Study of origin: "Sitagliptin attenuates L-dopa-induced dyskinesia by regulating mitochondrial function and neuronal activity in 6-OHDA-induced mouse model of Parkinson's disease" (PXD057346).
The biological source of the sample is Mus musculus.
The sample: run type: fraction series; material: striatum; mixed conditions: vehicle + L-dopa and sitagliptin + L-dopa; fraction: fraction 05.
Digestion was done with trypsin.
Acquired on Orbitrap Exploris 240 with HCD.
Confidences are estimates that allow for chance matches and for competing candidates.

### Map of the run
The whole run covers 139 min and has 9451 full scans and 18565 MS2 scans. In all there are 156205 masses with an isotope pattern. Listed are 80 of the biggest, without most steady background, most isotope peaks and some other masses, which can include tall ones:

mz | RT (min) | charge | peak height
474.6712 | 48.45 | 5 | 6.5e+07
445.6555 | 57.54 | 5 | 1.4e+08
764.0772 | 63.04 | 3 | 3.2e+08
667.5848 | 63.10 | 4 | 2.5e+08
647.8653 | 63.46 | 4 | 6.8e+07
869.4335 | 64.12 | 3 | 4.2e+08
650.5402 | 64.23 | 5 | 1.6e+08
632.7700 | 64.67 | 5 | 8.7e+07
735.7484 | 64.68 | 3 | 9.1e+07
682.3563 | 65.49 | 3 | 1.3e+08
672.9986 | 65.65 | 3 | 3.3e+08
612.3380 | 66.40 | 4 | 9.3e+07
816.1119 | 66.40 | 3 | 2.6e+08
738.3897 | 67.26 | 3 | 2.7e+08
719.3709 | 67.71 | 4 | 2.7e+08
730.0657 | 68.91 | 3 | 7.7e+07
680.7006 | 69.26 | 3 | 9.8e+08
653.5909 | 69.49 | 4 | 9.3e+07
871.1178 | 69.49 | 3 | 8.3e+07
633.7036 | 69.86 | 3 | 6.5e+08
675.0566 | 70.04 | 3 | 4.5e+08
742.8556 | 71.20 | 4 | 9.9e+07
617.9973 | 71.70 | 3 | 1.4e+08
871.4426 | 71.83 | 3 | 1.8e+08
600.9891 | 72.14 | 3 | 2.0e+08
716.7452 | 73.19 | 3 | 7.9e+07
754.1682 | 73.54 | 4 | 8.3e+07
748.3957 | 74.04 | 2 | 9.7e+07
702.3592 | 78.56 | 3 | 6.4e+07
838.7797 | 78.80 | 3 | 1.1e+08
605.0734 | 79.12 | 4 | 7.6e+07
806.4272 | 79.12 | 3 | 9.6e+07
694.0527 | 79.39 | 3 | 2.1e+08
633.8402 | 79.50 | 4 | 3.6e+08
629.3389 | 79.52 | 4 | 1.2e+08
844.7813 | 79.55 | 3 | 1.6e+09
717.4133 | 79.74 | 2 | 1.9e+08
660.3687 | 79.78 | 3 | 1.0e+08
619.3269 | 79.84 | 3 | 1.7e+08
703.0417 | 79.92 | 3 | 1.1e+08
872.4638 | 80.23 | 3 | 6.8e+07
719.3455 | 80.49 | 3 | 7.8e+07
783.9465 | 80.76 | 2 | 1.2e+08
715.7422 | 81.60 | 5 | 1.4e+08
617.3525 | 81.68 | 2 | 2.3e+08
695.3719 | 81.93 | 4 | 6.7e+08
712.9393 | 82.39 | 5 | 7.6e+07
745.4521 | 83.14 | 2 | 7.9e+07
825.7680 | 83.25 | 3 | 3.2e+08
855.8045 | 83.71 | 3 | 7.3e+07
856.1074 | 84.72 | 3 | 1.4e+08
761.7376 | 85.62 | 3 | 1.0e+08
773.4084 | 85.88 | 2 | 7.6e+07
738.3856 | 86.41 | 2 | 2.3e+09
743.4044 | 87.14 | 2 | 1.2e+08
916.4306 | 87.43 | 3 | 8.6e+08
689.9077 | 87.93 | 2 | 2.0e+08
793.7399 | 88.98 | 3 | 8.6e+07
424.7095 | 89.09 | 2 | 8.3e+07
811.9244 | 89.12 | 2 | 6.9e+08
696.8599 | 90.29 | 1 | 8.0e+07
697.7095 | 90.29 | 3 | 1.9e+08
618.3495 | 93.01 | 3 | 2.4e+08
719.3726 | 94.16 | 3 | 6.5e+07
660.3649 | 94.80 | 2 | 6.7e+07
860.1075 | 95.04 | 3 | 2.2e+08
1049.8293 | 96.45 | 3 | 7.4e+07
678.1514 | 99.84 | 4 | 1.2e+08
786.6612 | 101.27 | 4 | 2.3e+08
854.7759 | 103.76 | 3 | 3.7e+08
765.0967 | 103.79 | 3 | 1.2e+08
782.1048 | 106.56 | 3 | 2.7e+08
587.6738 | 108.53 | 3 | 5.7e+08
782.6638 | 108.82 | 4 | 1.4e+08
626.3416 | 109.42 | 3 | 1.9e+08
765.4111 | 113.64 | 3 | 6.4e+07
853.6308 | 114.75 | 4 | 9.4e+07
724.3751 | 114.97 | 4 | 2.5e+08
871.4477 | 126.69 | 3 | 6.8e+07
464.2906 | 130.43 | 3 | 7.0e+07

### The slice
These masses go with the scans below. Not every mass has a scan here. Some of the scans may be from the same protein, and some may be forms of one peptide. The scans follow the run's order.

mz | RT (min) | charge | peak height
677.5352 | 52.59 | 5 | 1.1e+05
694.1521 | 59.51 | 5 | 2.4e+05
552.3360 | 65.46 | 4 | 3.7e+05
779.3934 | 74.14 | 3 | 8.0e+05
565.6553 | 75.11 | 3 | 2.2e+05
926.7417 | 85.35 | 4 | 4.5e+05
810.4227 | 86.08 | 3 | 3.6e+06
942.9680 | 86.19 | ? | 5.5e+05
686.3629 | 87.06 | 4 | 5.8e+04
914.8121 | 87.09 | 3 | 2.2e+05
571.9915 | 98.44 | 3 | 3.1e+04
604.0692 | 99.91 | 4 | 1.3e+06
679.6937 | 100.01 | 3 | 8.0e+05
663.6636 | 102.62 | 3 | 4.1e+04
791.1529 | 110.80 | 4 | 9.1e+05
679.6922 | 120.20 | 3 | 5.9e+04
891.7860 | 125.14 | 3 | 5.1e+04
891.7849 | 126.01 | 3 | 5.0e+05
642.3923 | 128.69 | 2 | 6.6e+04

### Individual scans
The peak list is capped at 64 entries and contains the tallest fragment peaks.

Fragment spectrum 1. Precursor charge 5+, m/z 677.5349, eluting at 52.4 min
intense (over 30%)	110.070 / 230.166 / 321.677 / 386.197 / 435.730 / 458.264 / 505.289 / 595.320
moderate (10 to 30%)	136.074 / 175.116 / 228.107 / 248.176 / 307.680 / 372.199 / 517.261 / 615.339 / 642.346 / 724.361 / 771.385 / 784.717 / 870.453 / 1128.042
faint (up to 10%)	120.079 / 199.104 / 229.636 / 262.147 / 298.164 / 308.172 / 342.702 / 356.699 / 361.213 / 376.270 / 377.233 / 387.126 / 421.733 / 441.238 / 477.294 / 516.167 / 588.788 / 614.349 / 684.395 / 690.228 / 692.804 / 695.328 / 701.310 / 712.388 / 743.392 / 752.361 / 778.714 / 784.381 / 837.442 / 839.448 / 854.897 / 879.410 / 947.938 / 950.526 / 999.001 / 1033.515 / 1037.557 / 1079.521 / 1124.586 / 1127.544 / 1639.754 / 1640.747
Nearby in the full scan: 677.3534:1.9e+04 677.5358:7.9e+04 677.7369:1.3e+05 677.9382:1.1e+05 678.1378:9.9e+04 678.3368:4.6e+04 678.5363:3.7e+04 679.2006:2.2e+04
What each peak is:
175.116 → y1
262.147 → y2
361.213 → y3
458.264 → y4
229.636 → y4++
595.320 → y5
298.164 → y5++
724.361 → y6
837.442 → y7
950.526 → y8
1037.557 → y9
1124.586 → y10
1639.754 → y14
999.001 → y15++
1127.544 → y17++
784.381 → y18+++
377.233 → b1
505.289 → b2
642.346 → b3
321.677 → b3++
771.385 → b4
386.197 → b4++
870.453 → b5
435.730 → b5++
1033.515 → b6
517.261 → b6++
441.238 → y4-NH3
477.294 → a2
614.349 → a3
743.392 → a4
387.126 → internal PEC(cam)
516.167 → internal PEC(cam)E
615.339 → internal PC(cam)K(tmt)
690.228 → internal PEC(cam)ESS
712.388 → internal PPC(cam)K(tmt)
110.070 → imm(H)
120.079 → imm(F)
136.074 → imm(Y)
230.166 → intact tag
784.717 → y18+++ isotope
1640.747 → y14 isotope
Top hit: (tmt)-FQHEVYPPC(cam)K(tmt)PEC(cam)ESSLLEHPVSR
Match probability: 99%
From: Autophagy-related protein 2 homolog B (Atg2b, Q80XK6)

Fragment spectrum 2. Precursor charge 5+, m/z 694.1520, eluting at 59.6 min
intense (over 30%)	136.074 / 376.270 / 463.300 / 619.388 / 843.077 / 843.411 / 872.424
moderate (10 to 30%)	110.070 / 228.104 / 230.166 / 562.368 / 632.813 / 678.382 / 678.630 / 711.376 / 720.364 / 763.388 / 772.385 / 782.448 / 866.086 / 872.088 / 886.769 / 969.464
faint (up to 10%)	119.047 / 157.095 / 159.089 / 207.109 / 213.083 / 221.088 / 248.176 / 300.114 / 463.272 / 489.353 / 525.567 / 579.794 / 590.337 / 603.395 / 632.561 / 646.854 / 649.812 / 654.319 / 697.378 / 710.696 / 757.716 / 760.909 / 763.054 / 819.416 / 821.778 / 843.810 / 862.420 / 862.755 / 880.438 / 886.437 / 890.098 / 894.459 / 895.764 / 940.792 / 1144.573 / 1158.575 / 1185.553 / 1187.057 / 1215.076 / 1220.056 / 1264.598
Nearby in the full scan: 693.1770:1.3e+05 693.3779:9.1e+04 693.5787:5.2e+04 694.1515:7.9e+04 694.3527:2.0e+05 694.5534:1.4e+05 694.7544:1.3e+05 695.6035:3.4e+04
What each peak is:
376.270 → y1
463.300 → y2
562.368 → y3
619.388 → y4
782.448 → y5
720.364 → b4
646.854 → b7++
711.376 → b8++
760.909 → b9++
772.385 → b15+++
843.077 → b17+++
872.088 → b18+++
895.764 → b19+++
157.095 → internal GV
213.083 → internal PD
221.088 → internal YG
300.114 → internal PDS
110.070 → imm(H)
136.074 → imm(Y)
159.089 → imm(W)
230.166 → intact tag
843.411 → b17+++ isotope
872.424 → b18+++ isotope
Top hit: (tmt)-FVEDTK(tmt)NEVHEREGWPDSAYGVSK(tmt)
Match probability: 99%
From: Carbonyl reductase [NADPH] 3 (Cbr3, Q8K354)

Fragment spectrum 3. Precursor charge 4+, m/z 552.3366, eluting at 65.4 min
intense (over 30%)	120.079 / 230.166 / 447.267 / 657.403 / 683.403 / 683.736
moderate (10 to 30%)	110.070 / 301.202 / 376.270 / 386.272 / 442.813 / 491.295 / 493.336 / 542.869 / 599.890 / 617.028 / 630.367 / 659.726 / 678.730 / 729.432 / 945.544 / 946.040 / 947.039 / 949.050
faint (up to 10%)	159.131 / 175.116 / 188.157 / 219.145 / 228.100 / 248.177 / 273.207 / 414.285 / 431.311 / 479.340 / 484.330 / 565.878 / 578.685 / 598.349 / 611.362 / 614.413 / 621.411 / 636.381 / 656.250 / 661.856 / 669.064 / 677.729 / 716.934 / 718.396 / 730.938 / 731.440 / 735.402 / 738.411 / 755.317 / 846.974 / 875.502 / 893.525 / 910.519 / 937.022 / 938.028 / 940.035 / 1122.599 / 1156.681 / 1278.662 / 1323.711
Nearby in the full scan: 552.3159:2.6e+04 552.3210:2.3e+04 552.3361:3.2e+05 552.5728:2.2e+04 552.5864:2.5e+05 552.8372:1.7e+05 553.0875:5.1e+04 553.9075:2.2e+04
What each peak is:
376.270 → y1
491.295 → y2
893.525 → y5
447.267 → y5++
1122.599 → y7
661.856 → y9++
718.396 → y10++
598.349 → y11+++
301.202 → b1
414.285 → b2
386.272 → b3++
442.813 → b4++
493.336 → b5++
542.869 → b6++
599.890 → b7++
657.403 → b8++
730.938 → b9++
630.367 → y3-NH3
729.432 → y4-NH3
484.330 → b5-H2O++
273.207 → a1
120.079 → imm(F)
230.166 → intact tag
731.440 → b9++ isotope
Top hit: (tmt)-AIK(tmt)LTVNDFVRDK(tmt)
Match probability: 99%
From: Electrogenic aspartate/glutamate antiporter SLC25A12, mitochondrial (Slc25a12, Q8BH59) (or a close relative)

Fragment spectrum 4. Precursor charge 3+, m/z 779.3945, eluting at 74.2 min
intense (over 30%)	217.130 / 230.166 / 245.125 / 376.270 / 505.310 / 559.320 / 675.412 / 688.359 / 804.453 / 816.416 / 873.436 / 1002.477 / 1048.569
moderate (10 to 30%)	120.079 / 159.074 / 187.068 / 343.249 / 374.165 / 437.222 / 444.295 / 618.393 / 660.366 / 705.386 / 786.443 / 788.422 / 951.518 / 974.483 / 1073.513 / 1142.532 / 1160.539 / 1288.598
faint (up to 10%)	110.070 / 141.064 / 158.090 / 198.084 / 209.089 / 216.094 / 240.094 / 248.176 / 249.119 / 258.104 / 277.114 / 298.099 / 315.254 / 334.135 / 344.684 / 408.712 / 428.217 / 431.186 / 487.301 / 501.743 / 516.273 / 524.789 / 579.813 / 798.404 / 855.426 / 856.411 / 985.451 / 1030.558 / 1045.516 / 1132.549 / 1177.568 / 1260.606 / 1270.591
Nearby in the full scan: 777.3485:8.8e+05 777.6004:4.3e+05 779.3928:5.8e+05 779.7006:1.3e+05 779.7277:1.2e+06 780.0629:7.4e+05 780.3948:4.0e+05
What each peak is:
376.270 → y1
505.310 → y2
618.393 → y3
675.412 → y4
804.453 → y5
951.518 → y6
1048.569 → y7
524.789 → y7++
343.249 → b1
444.295 → b2
559.320 → b3
688.359 → b4
816.416 → b5
873.436 → b6
1002.477 → b7
1073.513 → b8
1160.539 → b9
1288.598 → b10
487.301 → y2-H2O
786.443 → y5-H2O
1030.558 → y7-H2O
516.273 → y7-NH3++
579.813 → y8-H2O++
798.404 → b5-H2O
855.426 → b6-H2O
856.411 → b6-NH3
985.451 → b7-NH3
1142.532 → b9-H2O
1270.591 → b10-H2O
315.254 → a1
660.366 → a4
788.422 → a5
974.483 → a7
1045.516 → a8
1132.549 → a9
1260.606 → a10
141.064 → internal AS-H2O
159.074 → internal AS
187.068 → internal GE
198.084 → internal SQ-H2O
216.094 → internal SQ
217.130 → internal PF-CO
240.094 → internal EQ-H2O
245.125 → internal PF
249.119 → internal FE-CO
258.104 → internal EQ
277.114 → internal FE
334.135 → internal FEG
374.165 → internal PFE
431.186 → internal PFEG
120.079 → imm(F)
230.166 → intact tag
Top hit: (tmt)-LTDEQGEASQPFEGLEK(tmt)
Match probability: 99%
From: Autophagy-related protein 2 homolog B (Atg2b, Q80XK6)

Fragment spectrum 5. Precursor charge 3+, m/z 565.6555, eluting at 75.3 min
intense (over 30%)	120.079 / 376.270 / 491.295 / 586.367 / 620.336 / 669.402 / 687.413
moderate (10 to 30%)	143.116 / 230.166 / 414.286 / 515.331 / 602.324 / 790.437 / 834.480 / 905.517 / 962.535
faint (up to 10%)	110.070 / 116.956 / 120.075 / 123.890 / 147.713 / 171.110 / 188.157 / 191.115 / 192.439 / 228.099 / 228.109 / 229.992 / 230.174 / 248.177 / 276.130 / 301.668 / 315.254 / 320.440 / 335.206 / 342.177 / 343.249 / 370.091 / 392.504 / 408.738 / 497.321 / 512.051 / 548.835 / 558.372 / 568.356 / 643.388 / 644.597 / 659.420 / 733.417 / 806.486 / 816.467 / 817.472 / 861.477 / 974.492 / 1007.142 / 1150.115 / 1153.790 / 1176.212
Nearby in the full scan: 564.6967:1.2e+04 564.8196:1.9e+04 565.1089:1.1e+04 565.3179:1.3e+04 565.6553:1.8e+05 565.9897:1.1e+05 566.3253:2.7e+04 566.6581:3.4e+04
What each peak is:
376.270 → y1
491.295 → y2
620.336 → y3
733.417 → y4
790.437 → y5
861.477 → y6
343.249 → b1
414.286 → b2
515.331 → b3
586.367 → b4
687.413 → b5
834.480 → b6
905.517 → b7
962.535 → b8
602.324 → y3-H2O
301.668 → y3-H2O++
497.321 → b3-H2O
568.356 → b4-H2O
669.402 → b5-H2O
816.467 → b6-H2O
315.254 → a1
558.372 → a4
659.420 → a5
806.486 → a6
143.116 → internal GI-CO
171.110 → internal GI
276.130 → internal FAG
120.079 → imm(F)
230.166 → intact tag
Top hit: (tmt)-LATATFAGIEN(deam)K(tmt)
Match probability: 99%
From: Electrogenic aspartate/glutamate antiporter SLC25A12, mitochondrial (Slc25a12, Q8BH59)

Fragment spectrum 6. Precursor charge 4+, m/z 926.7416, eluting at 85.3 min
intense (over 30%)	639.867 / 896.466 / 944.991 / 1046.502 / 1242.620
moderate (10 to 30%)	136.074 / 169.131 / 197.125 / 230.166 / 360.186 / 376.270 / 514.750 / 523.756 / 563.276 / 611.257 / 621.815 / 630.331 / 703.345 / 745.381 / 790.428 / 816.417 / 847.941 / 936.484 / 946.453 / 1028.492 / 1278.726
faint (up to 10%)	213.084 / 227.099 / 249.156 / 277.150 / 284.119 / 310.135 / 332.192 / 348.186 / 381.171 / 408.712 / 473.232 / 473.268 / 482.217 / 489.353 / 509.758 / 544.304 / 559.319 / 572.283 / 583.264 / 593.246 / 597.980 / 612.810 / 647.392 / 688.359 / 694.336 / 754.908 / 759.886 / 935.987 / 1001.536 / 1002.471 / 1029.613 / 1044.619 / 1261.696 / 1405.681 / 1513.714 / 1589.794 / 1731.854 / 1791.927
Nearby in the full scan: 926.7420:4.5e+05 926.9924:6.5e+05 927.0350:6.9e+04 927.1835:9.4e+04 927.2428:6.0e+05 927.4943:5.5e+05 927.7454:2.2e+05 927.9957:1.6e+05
What each peak is:
376.270 → y1
647.392 → y3
1044.619 → y7
1278.726 → y9
639.867 → y9++
754.908 → y11++
790.428 → y12++
847.941 → y13++
1791.927 → y14
896.466 → y14++
597.980 → y14+++
944.991 → y15++
630.331 → y15+++
1001.536 → y16++
559.319 → b3
688.359 → b4
745.381 → b5
816.417 → b6
1046.502 → b8
1242.620 → b10
1405.681 → b11
1589.794 → b13
1261.696 → y9-NH3
935.987 → y15-H2O++
936.484 → y15-NH3++
1028.492 → b8-H2O
169.131 → internal PV-CO
197.125 → internal PV
213.084 → internal PD
227.099 → internal EP
249.156 → internal YL-CO
277.150 → internal YL
284.119 → internal PDA
310.135 → internal PPD
348.186 → internal YLA
360.186 → internal PVY
381.171 → internal PPDA
473.268 → internal PVYL
482.217 → internal PPDAT
544.304 → internal PVYLA
611.257 → internal PPDATE
136.074 → imm(Y)
230.166 → intact tag
Top hit: (tmt)-TVEEGAETPVYLALLPPDATEPHGQLVRDK(tmt)
Match probability: 99%
From: Carbonyl reductase [NADPH] 3 (Cbr3, Q8K354)

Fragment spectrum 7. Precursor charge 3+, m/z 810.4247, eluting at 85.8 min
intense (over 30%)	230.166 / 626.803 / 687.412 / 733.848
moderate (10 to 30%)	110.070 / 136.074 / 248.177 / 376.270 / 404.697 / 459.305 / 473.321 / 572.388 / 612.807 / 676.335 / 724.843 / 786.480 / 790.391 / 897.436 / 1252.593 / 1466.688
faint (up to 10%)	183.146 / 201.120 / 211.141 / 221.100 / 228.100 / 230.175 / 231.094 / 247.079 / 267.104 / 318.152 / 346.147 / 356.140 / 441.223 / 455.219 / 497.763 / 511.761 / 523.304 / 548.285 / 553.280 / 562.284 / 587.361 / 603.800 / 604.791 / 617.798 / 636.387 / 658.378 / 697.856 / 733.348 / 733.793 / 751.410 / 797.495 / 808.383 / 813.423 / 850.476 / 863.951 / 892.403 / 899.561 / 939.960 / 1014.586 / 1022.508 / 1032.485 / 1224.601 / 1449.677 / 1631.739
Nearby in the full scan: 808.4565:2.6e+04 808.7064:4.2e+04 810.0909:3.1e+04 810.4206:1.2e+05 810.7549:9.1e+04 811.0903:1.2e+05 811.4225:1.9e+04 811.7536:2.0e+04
What each peak is:
376.270 → y1
523.304 → y2
636.387 → y3
751.410 → y4
850.476 → y5
808.383 → b4
404.697 → b4++
455.219 → b5++
1022.508 → b6
511.761 → b6++
562.284 → b7++
1252.593 → b8
626.803 → b8++
676.335 → b9++
1466.688 → b10
733.848 → b10++
790.391 → b11++
897.436 → b13++
459.305 → y2-CH4SO
572.388 → y3-CH4SO
687.412 → y4-CH4SO
786.480 → y5-CH4SO
899.561 → y6-CH4SO
1014.586 → y7-CH4SO
939.960 → y14-H2O++
892.403 → b5-NH3
553.280 → b7-H2O++
617.798 → b8-H2O++
1449.677 → b10-NH3
724.843 → b10-H2O++
1224.601 → a8
231.094 → internal TE
230.166 → intact tag
Top hit: (tmt)-FRC(cam)DTLTEVDLVDLM(ox)K(tmt)
Match probability: 99%
From: Carbonyl reductase [NADPH] 3 (Cbr3, Q8K354)

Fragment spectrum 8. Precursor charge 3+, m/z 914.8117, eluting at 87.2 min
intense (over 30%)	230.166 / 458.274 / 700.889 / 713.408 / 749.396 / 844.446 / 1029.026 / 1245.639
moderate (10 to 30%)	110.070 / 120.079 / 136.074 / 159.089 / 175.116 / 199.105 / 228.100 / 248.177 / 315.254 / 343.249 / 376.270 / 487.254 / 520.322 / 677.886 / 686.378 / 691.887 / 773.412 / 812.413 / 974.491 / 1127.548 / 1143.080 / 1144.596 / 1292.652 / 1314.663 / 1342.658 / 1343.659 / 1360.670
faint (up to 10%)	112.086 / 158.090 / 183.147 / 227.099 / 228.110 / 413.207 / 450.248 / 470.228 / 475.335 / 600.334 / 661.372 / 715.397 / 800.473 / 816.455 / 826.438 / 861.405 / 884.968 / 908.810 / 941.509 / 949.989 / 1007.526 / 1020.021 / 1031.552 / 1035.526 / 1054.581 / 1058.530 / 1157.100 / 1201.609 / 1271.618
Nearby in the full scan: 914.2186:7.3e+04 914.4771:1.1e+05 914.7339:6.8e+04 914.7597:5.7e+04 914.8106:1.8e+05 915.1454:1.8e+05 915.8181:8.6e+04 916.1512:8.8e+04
What each peak is:
175.116 → y1
487.254 → y5
600.334 → y6
861.405 → y8
974.491 → y9
1144.596 → y11
1245.639 → y12
1360.670 → y13
949.989 → y18++
1029.026 → y20++
1143.080 → y22++
343.249 → b1
458.274 → b2
686.378 → b4
773.412 → b5
844.446 → b6
1054.581 → b8
691.887 → b11++
749.396 → b12++
884.968 → b15++
1157.100 → b20++
158.090 → y1-NH3
413.207 → y4-NH3
470.228 → y5-NH3
1342.658 → y13-H2O
1020.021 → y20-H2O++
826.438 → b6-H2O
315.254 → a1
816.455 → a6
908.810 → precursor-H2O+++
112.086 → imm(R-NH3)
230.166 → intact tag
1343.659 → y13-H2O isotope
Top hit: (tmt)-LDIDSAPITARN(deam)TGIIC(cam)TIGPASR
Match probability: 99%
From: Pyruvate kinase PKM (Pkm, P52480)

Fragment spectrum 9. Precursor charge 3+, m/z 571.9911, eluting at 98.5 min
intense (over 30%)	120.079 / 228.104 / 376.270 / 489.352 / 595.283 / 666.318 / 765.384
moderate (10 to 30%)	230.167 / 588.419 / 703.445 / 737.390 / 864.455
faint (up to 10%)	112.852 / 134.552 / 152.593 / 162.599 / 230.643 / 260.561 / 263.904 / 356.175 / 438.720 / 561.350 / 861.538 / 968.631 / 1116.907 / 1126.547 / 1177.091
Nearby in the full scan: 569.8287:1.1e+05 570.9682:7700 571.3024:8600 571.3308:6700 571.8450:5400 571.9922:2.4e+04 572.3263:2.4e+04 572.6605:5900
What each peak is:
376.270 → y1
489.352 → y2
588.419 → y3
703.445 → y4
595.283 → b3
666.318 → b4
765.384 → b5
864.455 → b6
1126.547 → b8
737.390 → a5
120.079 → imm(F)
230.167 → intact tag
Top hit: (tmt)-SYDAVVFDVLK(tmt)
Match probability: 99%
From: Ras-specific guanine nucleotide-releasing factor RalGPS1 (Ralgps1, A2AR50)

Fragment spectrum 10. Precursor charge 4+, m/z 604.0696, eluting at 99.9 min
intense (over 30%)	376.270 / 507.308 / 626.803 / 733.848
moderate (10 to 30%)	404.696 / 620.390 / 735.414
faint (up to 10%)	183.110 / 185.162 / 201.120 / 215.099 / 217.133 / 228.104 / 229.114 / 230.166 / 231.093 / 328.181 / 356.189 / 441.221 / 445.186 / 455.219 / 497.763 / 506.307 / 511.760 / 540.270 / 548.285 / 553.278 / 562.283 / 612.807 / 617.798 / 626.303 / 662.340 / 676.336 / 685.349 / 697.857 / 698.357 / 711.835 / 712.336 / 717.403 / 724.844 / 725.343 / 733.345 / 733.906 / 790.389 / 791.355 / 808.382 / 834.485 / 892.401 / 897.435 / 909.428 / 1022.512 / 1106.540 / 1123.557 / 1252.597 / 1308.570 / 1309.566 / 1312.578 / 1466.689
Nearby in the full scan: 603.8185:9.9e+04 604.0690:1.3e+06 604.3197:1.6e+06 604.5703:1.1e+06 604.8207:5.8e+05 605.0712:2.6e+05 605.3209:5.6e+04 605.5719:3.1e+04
Against scan 7, this peptide measures about 16.00 Da lighter. Recurring here: scan 7's b8, b8++, b9++, b10, b10++, b11++, b13++ and y1. Moved by the same mass: scan 7's y2 to 507.308, y3 to 620.390, y4 to 735.414, y5 to 834.485.
What each peak is:
376.270 → y1
507.308 → y2
620.390 → y3
735.414 → y4
834.485 → y5
808.382 → b4
404.696 → b4++
909.428 → b5
455.219 → b5++
1022.512 → b6
511.760 → b6++
1123.557 → b7
562.283 → b7++
1252.597 → b8
626.803 → b8++
676.336 → b9++
1466.689 → b10
733.848 → b10++
790.389 → b11++
897.435 → b13++
717.403 → y4-H2O
791.355 → b4-NH3
892.401 → b5-NH3
1106.540 → b7-NH3
553.278 → b7-H2O++
617.798 → b8-H2O++
724.844 → b10-H2O++
201.120 → internal EV-CO
215.099 → internal VD
229.114 → internal EV
231.093 → internal TE
328.181 → internal VDL
445.186 → internal TEVD
230.166 → intact tag
725.343 → b10-H2O++ isotope
Top hit: (tmt)-FRC(cam)DTLTEVDLVDLMK(tmt)
Match probability: 99%
From: Carbonyl reductase [NADPH] 3 (Cbr3, Q8K354)

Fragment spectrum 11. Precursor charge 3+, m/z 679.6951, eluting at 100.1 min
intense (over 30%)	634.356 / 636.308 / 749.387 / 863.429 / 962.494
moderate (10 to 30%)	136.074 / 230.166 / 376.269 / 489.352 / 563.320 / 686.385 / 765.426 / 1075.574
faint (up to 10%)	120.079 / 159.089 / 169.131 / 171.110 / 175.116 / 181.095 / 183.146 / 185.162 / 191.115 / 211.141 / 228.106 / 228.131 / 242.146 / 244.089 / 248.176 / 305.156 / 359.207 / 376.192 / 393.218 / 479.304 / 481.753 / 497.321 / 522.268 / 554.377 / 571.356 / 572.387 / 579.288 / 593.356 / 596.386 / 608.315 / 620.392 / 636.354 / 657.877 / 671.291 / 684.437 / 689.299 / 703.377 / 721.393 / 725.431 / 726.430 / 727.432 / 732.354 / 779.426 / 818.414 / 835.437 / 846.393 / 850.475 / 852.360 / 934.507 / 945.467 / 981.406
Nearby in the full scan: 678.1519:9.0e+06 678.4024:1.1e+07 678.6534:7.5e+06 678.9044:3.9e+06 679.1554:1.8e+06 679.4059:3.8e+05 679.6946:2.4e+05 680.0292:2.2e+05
What each peak is:
175.116 → y1
393.218 → y3
563.320 → y5
634.356 → y6
749.387 → y7
863.429 → y8
962.494 → y9
481.753 → y9++
1075.574 → y10
359.207 → b1
522.268 → b2
579.288 → b3
636.308 → b4
305.156 → y2-NH3
376.192 → y3-NH3
732.354 → y7-NH3
945.467 → y9-NH3
608.315 → a4
171.110 → internal GL
228.131 → internal LN
242.146 → internal AGI
244.089 → internal N(deam)AG
120.079 → imm(F)
136.074 → imm(Y)
230.166 → intact tag
Top hit: (tmt)-EYGGLNVLVNN(deam)AGIAFR
Match probability: 95%
From: Carbonyl reductase [NADPH] 3 (Cbr3, Q8K354)

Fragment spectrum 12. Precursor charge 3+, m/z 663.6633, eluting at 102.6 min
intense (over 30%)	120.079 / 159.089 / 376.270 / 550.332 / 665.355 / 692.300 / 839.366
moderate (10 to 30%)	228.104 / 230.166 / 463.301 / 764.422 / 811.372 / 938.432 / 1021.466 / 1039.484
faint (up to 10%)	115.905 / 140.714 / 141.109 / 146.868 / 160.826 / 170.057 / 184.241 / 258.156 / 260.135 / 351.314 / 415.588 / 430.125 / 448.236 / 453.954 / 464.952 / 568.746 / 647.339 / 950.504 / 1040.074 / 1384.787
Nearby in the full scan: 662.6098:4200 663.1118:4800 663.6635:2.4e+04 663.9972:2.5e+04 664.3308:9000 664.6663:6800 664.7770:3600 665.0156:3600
What each peak is:
376.270 → y1
463.301 → y2
550.332 → y3
665.355 → y4
764.422 → y5
950.504 → y6
448.236 → b2
692.300 → b4
839.366 → b5
938.432 → b6
1039.484 → b7
1021.466 → b7-H2O
811.372 → a5
120.079 → imm(F)
159.089 → imm(W)
230.166 → intact tag
Top hit: (tmt)-SMEDFVTWVDSSK(tmt)
Match probability: 99%
From: U3 small nucleolar ribonucleoprotein protein IMP3 (Imp3, Q921Y2)

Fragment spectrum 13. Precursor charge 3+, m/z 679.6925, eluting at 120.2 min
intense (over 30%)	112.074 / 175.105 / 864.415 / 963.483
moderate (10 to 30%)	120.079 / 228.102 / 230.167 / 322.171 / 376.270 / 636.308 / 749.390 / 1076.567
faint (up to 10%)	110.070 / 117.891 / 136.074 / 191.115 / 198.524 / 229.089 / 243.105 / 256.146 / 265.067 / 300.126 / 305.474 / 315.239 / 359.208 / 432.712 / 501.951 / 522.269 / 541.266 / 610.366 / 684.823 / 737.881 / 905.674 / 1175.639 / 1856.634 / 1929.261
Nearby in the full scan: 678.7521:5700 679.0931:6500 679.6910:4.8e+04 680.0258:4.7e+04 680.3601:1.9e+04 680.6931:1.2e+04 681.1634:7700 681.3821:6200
The same precursor as scan 11, but 20 min later. A modification may sit on another residue here, which would move the fragments between the two sites. Recurring here: scan 11's b1, b2 and b4.
What each peak is:
359.208 → b1
522.269 → b2
636.308 → b4
749.390 → b5
864.415 → b6
963.483 → b7
1076.567 → b8
1175.639 → b9
229.089 → internal NN
243.105 → internal NAG
300.126 → internal NNA
120.079 → imm(F)
136.074 → imm(Y)
230.167 → intact tag
Top hit: (tmt)-EYGGLN(deam)VLVNNAGIAFR
Match probability: 99%
From: Carbonyl reductase [NADPH] 3 (Cbr3, Q8K354)

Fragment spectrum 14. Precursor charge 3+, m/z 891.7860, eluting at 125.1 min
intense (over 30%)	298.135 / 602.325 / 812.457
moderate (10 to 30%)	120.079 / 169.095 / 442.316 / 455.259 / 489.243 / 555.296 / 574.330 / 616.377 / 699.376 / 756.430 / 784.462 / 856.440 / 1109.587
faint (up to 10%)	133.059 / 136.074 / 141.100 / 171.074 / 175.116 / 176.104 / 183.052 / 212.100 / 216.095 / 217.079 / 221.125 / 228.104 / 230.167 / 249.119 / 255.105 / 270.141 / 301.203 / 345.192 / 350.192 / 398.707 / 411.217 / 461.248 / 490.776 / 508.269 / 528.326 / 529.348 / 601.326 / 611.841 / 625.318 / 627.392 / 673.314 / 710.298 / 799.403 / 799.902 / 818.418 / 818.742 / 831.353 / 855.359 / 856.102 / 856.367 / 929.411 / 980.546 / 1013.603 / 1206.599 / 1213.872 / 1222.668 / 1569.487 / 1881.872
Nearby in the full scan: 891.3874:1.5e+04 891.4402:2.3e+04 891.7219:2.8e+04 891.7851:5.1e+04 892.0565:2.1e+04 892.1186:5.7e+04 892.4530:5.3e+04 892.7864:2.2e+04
What each peak is:
133.059 → y1
345.192 → b1
489.243 → b3
602.325 → b4
699.376 → b5
812.457 → b6
980.546 → b8
1109.587 → b9
1222.668 → b10
216.095 → y2-H2O
217.079 → y2-NH3
461.248 → a3
574.330 → a4
784.462 → a6
298.135 → internal PAE
411.217 → internal LPAE
508.269 → internal PLPAE
120.079 → imm(F)
230.167 → intact tag
Top hit: (tmt)-DGSIPLPAEILAGGC(cam)AGGSQVIFTN
Match probability: 90%
From: Electrogenic aspartate/glutamate antiporter SLC25A12, mitochondrial (Slc25a12, Q8BH59)

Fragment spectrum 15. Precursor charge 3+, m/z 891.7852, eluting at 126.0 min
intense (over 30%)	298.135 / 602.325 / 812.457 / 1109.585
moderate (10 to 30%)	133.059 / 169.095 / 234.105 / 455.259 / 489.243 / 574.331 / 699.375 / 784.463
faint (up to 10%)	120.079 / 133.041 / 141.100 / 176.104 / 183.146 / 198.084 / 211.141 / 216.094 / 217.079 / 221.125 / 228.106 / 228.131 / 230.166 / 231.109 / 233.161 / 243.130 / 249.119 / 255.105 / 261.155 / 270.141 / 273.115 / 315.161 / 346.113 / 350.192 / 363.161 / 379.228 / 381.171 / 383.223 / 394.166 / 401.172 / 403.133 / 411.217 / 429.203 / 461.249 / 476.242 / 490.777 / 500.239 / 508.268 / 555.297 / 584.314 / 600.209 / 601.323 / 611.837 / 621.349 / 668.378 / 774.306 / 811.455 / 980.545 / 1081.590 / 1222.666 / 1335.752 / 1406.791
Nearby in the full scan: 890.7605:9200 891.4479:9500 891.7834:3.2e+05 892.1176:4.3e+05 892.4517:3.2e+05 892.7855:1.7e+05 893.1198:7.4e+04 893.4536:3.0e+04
The same precursor as scan 14. The peaks in common include that scan's b3, b4, b5, b6, b8, b9, b10 and y1.
What each peak is:
133.059 → y1
234.105 → y2
381.171 → y3
489.243 → b3
602.325 → b4
699.375 → b5
812.457 → b6
980.545 → b8
1109.585 → b9
1222.666 → b10
1335.752 → b11
1406.791 → b12
216.094 → y2-H2O
217.079 → y2-NH3
363.161 → y3-H2O
476.242 → y4-H2O
584.314 → b4-H2O
461.249 → a3
574.331 → a4
784.463 → a6
1081.590 → a9
141.100 → internal PA-CO
169.095 → internal PA
183.146 → internal IP-CO
211.141 → internal IP
221.125 → internal FT-CO
228.131 → internal QV
231.109 → internal FT-H2O
233.161 → internal IF-CO
243.130 → internal EI
249.119 → internal FT
255.105 → internal GSQ-H2O
261.155 → internal IF
273.115 → internal GSQ
298.135 → internal PAE
315.161 → internal SQV
346.113 → internal AGGC(cam)
379.228 → internal PLPA
411.217 → internal LPAE
508.268 → internal PLPAE
621.349 → internal PLPAEI
120.079 → imm(F)
133.041 → imm(C(cam))
230.166 → intact tag
Top hit: (tmt)-DGSIPLPAEILAGGC(cam)AGGSQVIFTN
Match probability: 99%
From: Electrogenic aspartate/glutamate antiporter SLC25A12, mitochondrial (Slc25a12, Q8BH59)

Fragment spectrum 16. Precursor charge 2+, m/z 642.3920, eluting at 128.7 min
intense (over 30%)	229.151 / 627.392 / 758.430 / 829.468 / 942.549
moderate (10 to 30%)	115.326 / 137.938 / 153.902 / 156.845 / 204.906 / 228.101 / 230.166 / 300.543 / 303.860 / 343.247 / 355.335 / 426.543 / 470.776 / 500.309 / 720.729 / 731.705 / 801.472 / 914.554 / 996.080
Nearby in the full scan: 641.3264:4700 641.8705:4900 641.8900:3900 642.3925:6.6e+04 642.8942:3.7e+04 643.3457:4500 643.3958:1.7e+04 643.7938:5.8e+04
What each peak is:
229.151 → y2
343.247 → b1
627.392 → b4
758.430 → b5
829.468 → b6
942.549 → b7
801.472 → a6
914.554 → a7
230.166 → intact tag
Top hit: (tmt)-LIGNMALLPL
Match probability: 99%
From: Actin-related protein 2/3 complex subunit 3 (Arpc3, Q9JM76)

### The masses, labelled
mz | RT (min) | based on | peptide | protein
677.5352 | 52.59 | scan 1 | (tmt)-FQHEVYPPC(cam)K(tmt)PEC(cam)ESSLLEHPVSR | Atg2b
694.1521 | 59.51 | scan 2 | (tmt)-FVEDTK(tmt)NEVHEREGWPDSAYGVSK(tmt) | Cbr3
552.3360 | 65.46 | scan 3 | (tmt)-AIK(tmt)LTVNDFVRDK(tmt) | Slc25a12 (or a close relative)
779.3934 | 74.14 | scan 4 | (tmt)-LTDEQGEASQPFEGLEK(tmt) | Atg2b
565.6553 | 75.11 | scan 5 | (tmt)-LATATFAGIEN(deam)K(tmt) | Slc25a12
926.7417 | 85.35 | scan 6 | (tmt)-TVEEGAETPVYLALLPPDATEPHGQLVRDK(tmt) | Cbr3
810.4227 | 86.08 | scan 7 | (tmt)-FRC(cam)DTLTEVDLVDLM(ox)K(tmt) | Cbr3
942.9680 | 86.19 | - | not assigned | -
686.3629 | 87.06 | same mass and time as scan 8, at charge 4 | (tmt)-LDIDSAPITARN(deam)TGIIC(cam)TIGPASR | Pkm
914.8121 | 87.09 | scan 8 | (tmt)-LDIDSAPITARN(deam)TGIIC(cam)TIGPASR | Pkm
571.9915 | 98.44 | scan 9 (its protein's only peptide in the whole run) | (tmt)-SYDAVVFDVLK(tmt) | Ralgps1 (rests on one peptide)
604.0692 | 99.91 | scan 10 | (tmt)-FRC(cam)DTLTEVDLVDLMK(tmt) | Cbr3
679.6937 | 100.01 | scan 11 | (tmt)-EYGGLNVLVNN(deam)AGIAFR | Cbr3
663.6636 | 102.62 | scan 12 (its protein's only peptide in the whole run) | (tmt)-SMEDFVTWVDSSK(tmt) | Imp3 (rests on one peptide)
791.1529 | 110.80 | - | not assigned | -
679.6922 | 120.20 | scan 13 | (tmt)-EYGGLN(deam)VLVNNAGIAFR | Cbr3
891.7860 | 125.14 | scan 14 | (tmt)-DGSIPLPAEILAGGC(cam)AGGSQVIFTN | Slc25a12
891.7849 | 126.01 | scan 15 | (tmt)-DGSIPLPAEILAGGC(cam)AGGSQVIFTN | Slc25a12
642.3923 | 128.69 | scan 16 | (tmt)-LIGNMALLPL | Arpc3

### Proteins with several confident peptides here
- Scans 1 and 4: 2 peptides of Autophagy-related protein 2 homolog B (Atg2b, Q80XK6). These scans cover residues 136-152 and 1615-1638 of its 2075 residues.
- Scans 2, 6, 7, 10, 11 and 13: 4 peptides of Carbonyl reductase [NADPH] 3 (Cbr3, Q8K354). These scans cover residues 80-96, 158-173, 175-198 and 243-272 of its 277 residues.
- Scans 3, 5, 14 and 15: 3 peptides of Electrogenic aspartate/glutamate antiporter SLC25A12, mitochondrial (Slc25a12, Q8BH59). These scans cover residues 404-416, 421-445 and 641-652 of its 677 residues. 1 of the peptides could also come from a close relative.